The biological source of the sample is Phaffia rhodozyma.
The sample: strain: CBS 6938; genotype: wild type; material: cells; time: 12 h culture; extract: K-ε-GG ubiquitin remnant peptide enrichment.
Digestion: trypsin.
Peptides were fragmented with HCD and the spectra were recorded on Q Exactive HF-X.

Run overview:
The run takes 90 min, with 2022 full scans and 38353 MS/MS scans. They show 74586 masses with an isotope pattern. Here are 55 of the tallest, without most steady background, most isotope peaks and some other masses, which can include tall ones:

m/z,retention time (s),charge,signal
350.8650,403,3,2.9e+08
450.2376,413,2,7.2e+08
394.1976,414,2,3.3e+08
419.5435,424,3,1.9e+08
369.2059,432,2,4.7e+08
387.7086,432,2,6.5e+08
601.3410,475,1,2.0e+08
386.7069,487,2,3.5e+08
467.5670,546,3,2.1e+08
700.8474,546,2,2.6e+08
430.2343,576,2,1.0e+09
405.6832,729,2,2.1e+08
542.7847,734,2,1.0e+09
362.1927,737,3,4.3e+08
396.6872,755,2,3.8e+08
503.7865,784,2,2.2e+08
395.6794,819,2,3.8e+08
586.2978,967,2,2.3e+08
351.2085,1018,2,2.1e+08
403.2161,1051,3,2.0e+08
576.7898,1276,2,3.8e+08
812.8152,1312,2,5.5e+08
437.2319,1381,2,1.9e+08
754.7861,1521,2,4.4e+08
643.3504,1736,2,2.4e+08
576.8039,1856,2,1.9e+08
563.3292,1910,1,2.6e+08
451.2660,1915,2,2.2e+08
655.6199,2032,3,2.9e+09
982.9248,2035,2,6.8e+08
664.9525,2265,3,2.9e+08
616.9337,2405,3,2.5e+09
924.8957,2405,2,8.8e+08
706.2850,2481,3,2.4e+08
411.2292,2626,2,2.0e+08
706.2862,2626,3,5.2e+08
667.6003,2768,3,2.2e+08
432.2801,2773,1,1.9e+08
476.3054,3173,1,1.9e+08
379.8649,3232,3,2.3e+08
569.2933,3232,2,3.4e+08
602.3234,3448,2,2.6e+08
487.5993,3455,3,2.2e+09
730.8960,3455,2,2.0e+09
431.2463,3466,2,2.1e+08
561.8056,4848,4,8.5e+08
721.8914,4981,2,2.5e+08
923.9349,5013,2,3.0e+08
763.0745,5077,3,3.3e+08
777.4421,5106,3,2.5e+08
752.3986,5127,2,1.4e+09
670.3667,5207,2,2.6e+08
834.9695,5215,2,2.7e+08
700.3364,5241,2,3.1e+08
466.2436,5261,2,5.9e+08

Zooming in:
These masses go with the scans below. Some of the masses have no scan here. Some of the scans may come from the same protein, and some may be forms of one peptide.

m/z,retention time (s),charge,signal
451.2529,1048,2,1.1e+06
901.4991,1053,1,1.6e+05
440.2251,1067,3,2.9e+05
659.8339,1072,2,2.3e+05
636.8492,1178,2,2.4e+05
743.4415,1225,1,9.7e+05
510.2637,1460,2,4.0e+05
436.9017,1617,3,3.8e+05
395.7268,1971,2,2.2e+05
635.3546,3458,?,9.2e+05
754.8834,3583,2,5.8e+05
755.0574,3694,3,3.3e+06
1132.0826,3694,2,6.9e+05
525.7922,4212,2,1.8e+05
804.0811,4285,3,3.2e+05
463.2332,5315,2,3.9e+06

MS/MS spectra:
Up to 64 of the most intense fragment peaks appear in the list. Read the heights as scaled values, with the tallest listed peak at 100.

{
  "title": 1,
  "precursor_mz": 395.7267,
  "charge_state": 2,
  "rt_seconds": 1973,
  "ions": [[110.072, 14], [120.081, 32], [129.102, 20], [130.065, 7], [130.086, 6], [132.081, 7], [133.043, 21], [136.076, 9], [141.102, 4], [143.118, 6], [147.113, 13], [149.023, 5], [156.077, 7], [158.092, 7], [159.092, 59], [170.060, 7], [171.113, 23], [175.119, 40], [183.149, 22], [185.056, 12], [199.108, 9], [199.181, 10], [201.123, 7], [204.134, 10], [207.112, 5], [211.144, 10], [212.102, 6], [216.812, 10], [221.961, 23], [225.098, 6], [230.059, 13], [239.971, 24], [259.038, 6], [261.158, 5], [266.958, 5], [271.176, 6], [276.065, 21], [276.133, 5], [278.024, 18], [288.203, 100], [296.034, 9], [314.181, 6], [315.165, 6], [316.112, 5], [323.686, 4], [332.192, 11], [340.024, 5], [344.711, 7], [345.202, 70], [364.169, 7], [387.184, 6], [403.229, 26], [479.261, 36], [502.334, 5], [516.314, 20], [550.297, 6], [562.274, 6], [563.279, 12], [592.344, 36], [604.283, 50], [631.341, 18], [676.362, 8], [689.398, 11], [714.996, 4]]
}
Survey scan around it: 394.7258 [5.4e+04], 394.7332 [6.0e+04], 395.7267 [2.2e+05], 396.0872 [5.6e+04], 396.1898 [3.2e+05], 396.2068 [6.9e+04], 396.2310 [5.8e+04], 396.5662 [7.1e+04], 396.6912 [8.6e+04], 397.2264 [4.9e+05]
Leading candidate: TPLFQGK
ID confidence: 99%
Identified fragments:
345.202: y6++
592.344: y5
479.261: y4
120.081: imm(F)
171.113: a2
129.102: y1-H2O
147.113: y1
689.398: y6
332.192: y3
204.134: y2
199.108: b2
315.165: y3-NH3
130.086: y1-NH3
314.181: y3-H2O

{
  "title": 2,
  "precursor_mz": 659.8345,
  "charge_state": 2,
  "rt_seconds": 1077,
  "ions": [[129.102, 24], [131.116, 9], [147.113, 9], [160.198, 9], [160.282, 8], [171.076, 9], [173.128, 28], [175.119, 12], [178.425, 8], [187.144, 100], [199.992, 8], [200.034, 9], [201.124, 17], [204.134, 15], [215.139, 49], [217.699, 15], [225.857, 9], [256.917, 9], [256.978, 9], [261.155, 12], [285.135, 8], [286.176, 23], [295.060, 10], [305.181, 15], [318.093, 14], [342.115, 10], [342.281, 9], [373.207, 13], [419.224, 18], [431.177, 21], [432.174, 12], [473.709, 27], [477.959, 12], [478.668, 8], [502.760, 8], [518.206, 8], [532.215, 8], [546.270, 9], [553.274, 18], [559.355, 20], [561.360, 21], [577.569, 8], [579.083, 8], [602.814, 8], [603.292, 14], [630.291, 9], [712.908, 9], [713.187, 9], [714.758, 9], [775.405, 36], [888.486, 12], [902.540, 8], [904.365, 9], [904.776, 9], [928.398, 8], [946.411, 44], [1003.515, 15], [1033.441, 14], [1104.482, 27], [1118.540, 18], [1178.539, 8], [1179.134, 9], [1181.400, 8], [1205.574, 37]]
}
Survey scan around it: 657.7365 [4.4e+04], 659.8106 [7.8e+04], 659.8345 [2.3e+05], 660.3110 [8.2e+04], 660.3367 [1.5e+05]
Leading candidate: ISDDLNK[+114.0429]NTGK
ID confidence: 99%
Identified fragments:
1205.574: y10
775.405: y6
173.128: a2
129.102: y1-H2O
431.177: b4
419.224: y4
1118.540: y9
201.124: b2
1003.515: y8
305.181: y3
204.134: y2
603.292: y10++
318.093: int(SDD)
888.486: y7
147.113: y1

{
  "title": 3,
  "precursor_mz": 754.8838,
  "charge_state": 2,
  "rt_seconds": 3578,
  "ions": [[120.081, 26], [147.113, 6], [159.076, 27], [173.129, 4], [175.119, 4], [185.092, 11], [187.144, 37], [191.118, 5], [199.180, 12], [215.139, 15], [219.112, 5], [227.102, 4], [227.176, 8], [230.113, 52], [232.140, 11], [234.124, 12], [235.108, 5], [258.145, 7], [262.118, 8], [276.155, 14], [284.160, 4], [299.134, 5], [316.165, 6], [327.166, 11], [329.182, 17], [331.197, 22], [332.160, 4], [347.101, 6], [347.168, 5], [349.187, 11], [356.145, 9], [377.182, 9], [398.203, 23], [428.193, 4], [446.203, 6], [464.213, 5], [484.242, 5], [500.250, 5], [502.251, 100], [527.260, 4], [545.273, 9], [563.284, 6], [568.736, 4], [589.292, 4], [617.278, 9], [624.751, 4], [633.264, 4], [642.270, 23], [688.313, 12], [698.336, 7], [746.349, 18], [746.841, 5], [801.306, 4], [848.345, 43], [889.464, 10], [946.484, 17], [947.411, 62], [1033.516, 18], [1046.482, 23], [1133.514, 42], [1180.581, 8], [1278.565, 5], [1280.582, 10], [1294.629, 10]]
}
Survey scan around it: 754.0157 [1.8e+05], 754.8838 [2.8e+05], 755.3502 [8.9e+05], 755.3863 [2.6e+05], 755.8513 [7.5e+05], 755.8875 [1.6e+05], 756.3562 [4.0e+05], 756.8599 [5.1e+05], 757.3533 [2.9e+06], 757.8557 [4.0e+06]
Leading candidate: TINFSGPSSSSLPSK
ID confidence: 99%
Identified fragments:
187.144: a2
120.081: imm(F)
331.197: y3
1033.516: y11
946.484: y10
329.182: b3
215.139: b2
889.464: y9
1294.629: y13
545.273: b5-H2O
1180.581: y12
147.113: y1
563.284: b5
Probable co-eluting peptide: TGAFSVVC[+57.0215]ADPEEK [z=2] - b2 159.076, b3 230.113, y2 276.155, b4 377.182, b5 464.213, y4 502.251, y5 617.278, y6 688.313, y7 848.345, y8 947.411, y9 1046.482, y10 1133.514, y11 1280.582

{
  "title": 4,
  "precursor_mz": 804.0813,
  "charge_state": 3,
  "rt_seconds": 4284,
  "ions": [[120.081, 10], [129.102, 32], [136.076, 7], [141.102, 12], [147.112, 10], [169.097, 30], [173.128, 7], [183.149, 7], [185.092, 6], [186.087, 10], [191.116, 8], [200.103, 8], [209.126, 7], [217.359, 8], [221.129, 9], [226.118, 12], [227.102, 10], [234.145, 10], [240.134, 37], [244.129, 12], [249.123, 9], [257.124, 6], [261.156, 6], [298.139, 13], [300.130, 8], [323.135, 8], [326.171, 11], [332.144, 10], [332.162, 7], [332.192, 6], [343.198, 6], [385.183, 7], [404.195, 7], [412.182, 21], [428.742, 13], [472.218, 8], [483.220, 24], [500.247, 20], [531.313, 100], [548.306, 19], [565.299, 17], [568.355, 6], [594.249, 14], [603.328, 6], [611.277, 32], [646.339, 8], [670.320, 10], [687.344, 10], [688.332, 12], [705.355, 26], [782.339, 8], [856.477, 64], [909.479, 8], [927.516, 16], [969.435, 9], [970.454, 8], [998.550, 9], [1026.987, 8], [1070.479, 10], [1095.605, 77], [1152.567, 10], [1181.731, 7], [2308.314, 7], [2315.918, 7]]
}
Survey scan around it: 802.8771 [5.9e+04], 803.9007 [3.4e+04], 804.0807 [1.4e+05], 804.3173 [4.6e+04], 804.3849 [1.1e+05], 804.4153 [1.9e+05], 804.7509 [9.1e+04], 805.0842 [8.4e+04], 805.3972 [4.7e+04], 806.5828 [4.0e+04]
Leading candidate: FTTAANVPEANAQPAAPIDPSISK
ID confidence: 90%
Identified fragments:
531.313: y5
1095.605: y11
856.477: y8
240.134: int(PAA)
611.277: int(PEANAQ)
129.102: y1-H2O
169.097: int(PA)
705.355: b7
483.220: int(PEANA)
412.182: int(PEAN)
548.306: y11++
565.299: int(PAAPID)
927.516: y9
298.139: int(PEA)
428.742: y8++
226.118: int(QP)
688.332: b7-NH3
244.129: int(TAA)
141.102: int(PA-CO)
326.171: int(VPE)
234.145: y2
186.087: int(AN)
120.081: imm(F)
687.344: b7-H2O
227.102: int(PE)
147.112: y1
249.123: b2
221.129: a2
998.550: y10
200.103: int(AQ)
646.339: y6
332.162: b3-H2O
385.183: int(ANAQ)
185.092: int(PS)
257.124: int(AAN)
603.328: y12-H2O++

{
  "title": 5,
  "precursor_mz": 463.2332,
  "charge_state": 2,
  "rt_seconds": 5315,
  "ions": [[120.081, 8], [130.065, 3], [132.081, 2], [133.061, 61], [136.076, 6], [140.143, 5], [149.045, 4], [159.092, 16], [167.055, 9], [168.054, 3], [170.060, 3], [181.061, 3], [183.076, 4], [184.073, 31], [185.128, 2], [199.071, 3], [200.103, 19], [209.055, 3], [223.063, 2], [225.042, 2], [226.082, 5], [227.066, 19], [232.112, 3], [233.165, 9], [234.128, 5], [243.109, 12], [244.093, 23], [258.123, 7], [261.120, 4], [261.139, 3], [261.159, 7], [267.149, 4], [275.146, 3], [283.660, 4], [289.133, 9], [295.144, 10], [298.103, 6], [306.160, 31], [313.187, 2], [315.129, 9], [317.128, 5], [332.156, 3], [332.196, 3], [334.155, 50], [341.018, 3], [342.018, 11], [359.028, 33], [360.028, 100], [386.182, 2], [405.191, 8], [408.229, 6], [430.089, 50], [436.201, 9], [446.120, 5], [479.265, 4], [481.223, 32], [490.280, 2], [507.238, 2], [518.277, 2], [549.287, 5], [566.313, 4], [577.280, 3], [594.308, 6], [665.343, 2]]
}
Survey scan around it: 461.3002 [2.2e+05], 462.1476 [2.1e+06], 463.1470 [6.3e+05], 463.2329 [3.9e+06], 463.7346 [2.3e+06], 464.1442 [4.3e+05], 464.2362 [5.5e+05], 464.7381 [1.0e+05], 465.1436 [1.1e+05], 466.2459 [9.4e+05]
Leading candidate: WFFIAQN
ID confidence: 99%
Identified fragments:
133.061: y1
334.155: b2
481.223: b3
306.160: a2
244.093: y2-NH3
159.092: imm(W)
243.109: y2-H2O
315.129: y3-NH3
120.081: imm(F)
408.229: int(FFI)
594.308: b4
261.120: y2
566.313: a4
479.265: int(FFIA)
332.196: int(FIA)
332.156: y3
313.187: int(IAQ)
665.343: b5

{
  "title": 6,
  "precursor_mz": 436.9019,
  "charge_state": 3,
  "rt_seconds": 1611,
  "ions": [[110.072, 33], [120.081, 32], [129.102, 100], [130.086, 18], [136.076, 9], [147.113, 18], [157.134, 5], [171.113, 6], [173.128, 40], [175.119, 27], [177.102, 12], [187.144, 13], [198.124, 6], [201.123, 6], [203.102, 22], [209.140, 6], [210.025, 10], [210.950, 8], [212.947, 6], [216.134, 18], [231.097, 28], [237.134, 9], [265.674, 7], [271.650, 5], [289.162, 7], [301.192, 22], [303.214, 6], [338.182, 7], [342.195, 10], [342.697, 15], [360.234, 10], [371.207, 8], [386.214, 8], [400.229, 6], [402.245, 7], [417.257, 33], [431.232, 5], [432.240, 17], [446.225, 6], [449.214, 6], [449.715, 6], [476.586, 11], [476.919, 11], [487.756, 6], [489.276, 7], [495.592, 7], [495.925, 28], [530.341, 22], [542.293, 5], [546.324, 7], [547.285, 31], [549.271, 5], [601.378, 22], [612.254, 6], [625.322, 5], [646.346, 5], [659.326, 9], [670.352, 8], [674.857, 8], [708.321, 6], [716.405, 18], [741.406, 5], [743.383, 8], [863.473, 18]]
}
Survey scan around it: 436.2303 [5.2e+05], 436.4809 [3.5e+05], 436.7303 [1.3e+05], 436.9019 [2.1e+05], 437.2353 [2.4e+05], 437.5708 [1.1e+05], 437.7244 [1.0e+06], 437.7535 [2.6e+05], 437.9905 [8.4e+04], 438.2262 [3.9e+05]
Leading candidate: SKTEFDALNRK
ID confidence: 99%
Identified fragments:
129.102: y1-H2O
417.257: y3
120.081: imm(F)
547.285: y9++
301.192: y5++
601.378: y5
530.341: y4
147.113: y1
130.086: y1-NH3
716.405: y6
863.473: y7
216.134: b2
432.240: y7++
265.674: y4++
303.214: y2
708.321: b6
446.225: b4
198.124: b2-H2O
400.229: y3-NH3
487.756: y8-H2O++

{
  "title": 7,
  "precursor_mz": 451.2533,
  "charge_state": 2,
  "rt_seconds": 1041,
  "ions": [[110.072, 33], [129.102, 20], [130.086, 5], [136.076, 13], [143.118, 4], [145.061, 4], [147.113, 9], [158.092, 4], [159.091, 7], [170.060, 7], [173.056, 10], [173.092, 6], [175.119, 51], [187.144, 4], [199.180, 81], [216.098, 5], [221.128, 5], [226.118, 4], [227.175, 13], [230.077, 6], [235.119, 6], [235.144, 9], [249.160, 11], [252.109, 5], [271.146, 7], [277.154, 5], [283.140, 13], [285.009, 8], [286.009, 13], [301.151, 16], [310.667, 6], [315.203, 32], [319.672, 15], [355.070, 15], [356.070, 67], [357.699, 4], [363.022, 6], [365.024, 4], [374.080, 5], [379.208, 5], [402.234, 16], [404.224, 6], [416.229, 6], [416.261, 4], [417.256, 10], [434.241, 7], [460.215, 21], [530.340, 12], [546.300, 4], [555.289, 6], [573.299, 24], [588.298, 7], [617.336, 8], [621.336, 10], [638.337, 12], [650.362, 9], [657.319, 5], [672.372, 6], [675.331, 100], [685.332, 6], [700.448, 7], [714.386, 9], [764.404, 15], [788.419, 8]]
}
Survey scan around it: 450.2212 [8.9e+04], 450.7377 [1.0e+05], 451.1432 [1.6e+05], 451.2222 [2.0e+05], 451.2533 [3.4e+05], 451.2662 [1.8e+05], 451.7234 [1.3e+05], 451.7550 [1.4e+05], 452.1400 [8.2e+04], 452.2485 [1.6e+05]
Leading candidate: LISGESPAK
ID confidence: 99%
Identified fragments:
675.331: y7
199.180: a2
315.203: y3
129.102: y1-H2O
402.234: y4
227.175: b2
147.113: y1
788.419: y8
588.298: y6
657.319: y7-H2O
130.086: y1-NH3

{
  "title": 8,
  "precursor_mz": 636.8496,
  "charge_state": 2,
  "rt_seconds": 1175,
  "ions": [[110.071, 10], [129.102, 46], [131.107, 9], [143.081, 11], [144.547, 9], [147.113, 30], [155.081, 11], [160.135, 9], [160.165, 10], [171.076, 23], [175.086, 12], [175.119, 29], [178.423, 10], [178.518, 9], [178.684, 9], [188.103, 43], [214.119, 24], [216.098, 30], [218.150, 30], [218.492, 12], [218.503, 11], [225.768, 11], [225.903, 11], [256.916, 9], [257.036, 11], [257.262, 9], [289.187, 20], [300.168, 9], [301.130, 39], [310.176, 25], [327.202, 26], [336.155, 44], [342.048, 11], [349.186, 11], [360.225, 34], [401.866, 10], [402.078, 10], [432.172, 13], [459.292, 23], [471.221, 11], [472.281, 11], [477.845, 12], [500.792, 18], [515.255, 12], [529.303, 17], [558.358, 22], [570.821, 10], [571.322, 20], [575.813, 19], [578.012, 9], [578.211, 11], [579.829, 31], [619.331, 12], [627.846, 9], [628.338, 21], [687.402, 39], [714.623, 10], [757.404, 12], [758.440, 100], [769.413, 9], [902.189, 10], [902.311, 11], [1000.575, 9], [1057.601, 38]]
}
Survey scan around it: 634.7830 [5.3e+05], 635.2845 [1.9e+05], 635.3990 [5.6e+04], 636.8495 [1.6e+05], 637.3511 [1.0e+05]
Leading candidate: NTGK[+114.0429]AEVVAAAK
ID confidence: 99%
Identified fragments:
758.440: y8
129.102: y1-H2O
188.103: a2
687.402: y7
1057.601: y10
360.225: y4
579.829: y11++
147.113: y1
216.098: b2
218.150: y2
214.119: int(AAA)
459.292: y5
558.358: y6
628.338: p-NH3++
289.187: y3
500.792: y9++
529.303: y10++
515.255: b4
143.081: int(AA)
570.821: y11-H2O++
1000.575: y9
300.168: int(GK[+114.0429])
627.846: p-H2O++

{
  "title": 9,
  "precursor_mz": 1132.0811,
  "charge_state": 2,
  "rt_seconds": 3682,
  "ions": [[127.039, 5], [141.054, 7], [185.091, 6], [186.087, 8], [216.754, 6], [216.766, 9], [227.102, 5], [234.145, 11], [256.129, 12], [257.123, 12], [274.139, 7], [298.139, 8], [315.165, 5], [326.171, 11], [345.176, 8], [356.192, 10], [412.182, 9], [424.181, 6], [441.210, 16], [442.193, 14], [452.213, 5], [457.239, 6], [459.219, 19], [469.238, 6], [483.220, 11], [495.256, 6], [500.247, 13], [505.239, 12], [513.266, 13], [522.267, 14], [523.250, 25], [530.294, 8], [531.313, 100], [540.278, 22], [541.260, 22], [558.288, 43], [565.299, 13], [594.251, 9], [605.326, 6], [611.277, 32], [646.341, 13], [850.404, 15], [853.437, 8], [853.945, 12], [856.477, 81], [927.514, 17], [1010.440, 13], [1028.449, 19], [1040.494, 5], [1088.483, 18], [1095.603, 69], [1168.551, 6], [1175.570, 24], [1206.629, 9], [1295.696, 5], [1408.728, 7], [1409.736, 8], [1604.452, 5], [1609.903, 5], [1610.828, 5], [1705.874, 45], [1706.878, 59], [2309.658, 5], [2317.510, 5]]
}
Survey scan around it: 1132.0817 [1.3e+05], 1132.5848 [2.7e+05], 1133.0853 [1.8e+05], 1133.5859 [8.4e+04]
Compared with scan 4, the neutral mass is about 147.07 Da lighter. Shared peaks include that scan's y2, y5, y6, y8, y9 and y11. Shifted by that mass: scan 4's b7 to 558.288 (b6 here).
Leading candidate: TTAANVPEANAQPAAPIDPSISK
ID confidence: 99%
Identified fragments:
531.313: y5
856.477: y8
1095.603: y11
1706.878: y17 13C
1705.874: y17
558.288: b6
611.277: int(PEANAQ)
540.278: b6-H2O
541.260: b6-NH3
459.219: b5
927.514: y9
441.210: b5-H2O
442.193: b5-NH3
565.299: int(PAAPID)
646.341: y6
257.123: int(AAN)
256.129: b3-H2O
853.945: y17++ 13C
234.145: y2
483.220: int(PEANA)
326.171: int(VPE)
356.192: int(AANV)
412.182: int(PEAN)
1206.629: y12-NH3
530.294: a6
345.176: b4
298.139: int(PEA)
853.437: y17++
186.087: int(AN)
274.139: b3
1168.551: b12
185.091: b2-H2O
1040.494: b11
227.102: int(PE)

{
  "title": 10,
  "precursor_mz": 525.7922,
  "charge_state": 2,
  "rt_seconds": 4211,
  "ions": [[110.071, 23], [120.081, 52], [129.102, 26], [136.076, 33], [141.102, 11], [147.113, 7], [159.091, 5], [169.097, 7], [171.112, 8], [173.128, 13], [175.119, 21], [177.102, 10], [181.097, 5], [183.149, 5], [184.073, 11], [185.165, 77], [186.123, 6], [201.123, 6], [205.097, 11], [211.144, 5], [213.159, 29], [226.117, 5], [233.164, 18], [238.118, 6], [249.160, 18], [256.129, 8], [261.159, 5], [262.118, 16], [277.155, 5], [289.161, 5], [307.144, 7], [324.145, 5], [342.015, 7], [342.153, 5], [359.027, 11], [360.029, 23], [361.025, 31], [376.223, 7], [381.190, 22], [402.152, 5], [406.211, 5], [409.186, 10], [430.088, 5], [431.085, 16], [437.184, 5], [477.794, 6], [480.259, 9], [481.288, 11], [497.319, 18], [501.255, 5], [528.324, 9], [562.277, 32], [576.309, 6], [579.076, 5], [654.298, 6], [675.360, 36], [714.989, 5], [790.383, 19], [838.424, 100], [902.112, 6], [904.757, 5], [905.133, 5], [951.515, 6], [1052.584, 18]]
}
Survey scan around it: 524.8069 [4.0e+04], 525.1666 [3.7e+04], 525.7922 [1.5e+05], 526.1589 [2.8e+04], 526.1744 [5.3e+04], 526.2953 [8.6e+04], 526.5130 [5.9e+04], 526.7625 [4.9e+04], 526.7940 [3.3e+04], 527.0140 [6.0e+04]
Leading candidate: VIYLC[+57.0215]LNR
ID confidence: 99%
Identified fragments:
838.424: y6
185.165: a2
675.360: y5
136.076: imm(Y)
562.277: y4
213.159: b2
175.119: y1
376.223: b3
951.515: y7
437.184: int(YLC[+57.0215])
289.161: y2

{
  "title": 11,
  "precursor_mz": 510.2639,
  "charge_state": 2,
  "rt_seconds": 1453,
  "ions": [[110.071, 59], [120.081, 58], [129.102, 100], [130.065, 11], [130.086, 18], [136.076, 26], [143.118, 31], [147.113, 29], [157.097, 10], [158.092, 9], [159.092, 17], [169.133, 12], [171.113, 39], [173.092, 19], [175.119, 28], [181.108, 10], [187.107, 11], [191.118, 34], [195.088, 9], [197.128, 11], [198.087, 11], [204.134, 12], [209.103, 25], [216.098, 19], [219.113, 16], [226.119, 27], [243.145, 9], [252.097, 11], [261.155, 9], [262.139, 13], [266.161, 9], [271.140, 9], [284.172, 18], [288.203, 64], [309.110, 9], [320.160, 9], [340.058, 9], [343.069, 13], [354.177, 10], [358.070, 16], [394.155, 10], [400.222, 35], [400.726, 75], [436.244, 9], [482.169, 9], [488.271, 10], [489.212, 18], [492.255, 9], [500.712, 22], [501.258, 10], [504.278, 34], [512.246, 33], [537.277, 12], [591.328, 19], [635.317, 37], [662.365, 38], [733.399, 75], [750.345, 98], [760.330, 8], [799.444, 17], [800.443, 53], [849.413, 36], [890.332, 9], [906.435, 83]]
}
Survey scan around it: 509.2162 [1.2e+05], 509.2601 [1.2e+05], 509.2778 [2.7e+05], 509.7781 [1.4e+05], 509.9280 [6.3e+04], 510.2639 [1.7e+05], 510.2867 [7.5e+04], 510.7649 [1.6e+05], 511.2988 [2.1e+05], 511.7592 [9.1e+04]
Leading candidate: LGVDMK[+114.0429]DK
ID confidence: 99%
Identified fragments:
129.102: y1-H2O
750.345: y5
906.435: y7
171.113: b2
635.317: y4
849.413: y6
504.278: y3
143.118: a2
147.113: y1
130.086: y1-NH3
489.212: int(DMK[+114.0429])
262.139: y2
501.258: p-H2O++

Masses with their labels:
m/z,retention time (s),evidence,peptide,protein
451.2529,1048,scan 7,LISGESPAK,Inorganic pyrophosphatase (A0A0F7SJ82)
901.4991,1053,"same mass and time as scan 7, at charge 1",LISGESPAK,Inorganic pyrophosphatase (A0A0F7SJ82)
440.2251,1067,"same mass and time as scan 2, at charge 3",ISDDLNK[+114.0429]NTGK,Nicotinate phosphoribosyltransferase (A0A0F7SKF2)
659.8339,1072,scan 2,ISDDLNK[+114.0429]NTGK,Nicotinate phosphoribosyltransferase (A0A0F7SKF2)
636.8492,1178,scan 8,NTGK[+114.0429]AEVVAAAK,Nicotinate phosphoribosyltransferase (A0A0F7SKF2)
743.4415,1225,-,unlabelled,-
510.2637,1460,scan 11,LGVDMK[+114.0429]DK,Nicotinate phosphoribosyltransferase (A0A0F7SKF2)
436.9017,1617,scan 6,SKTEFDALNRK,"Outer membrane protein, MIM1/TOM13, mitochondrial (A0A0F7STT7)"
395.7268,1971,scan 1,TPLFQGK,cyclin-dependent kinase (A0A0F7SSM1)
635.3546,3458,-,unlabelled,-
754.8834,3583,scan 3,TINFSGPSSSSLPSK,cyclin-dependent kinase (A0A0F7SSM1)
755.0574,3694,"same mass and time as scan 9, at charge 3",TTAANVPEANAQPAAPIDPSISK,Inorganic pyrophosphatase (A0A0F7SJ82)
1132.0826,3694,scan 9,TTAANVPEANAQPAAPIDPSISK,Inorganic pyrophosphatase (A0A0F7SJ82)
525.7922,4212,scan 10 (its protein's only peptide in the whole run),VIYLC[+57.0215]LNR,DNA ligase (A0A0F7SFL7) (rests on one peptide)
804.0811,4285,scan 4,FTTAANVPEANAQPAAPIDPSISK,Inorganic pyrophosphatase (A0A0F7SJ82)
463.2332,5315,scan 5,WFFIAQN,Inorganic pyrophosphatase (A0A0F7SJ82)

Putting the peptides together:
- Scans 1 and 3: 2 peptides of cyclin-dependent kinase (A0A0F7SSM1, Phaffia rhodozyma). These scans cover residues 371-377 and 409-423 of its 499 residues.
- Scans 2, 8 and 11: 3 peptides of Nicotinate phosphoribosyltransferase (A0A0F7SKF2, Phaffia rhodozyma). These scans cover residues 300-307 and 376-394 of its 399 residues.
- Scans 4, 5, 7 and 9: 4 peptides of Inorganic pyrophosphatase (A0A0F7SJ82, Phaffia rhodozyma). These scans cover residues 230-238 and 257-287 of its 287 residues.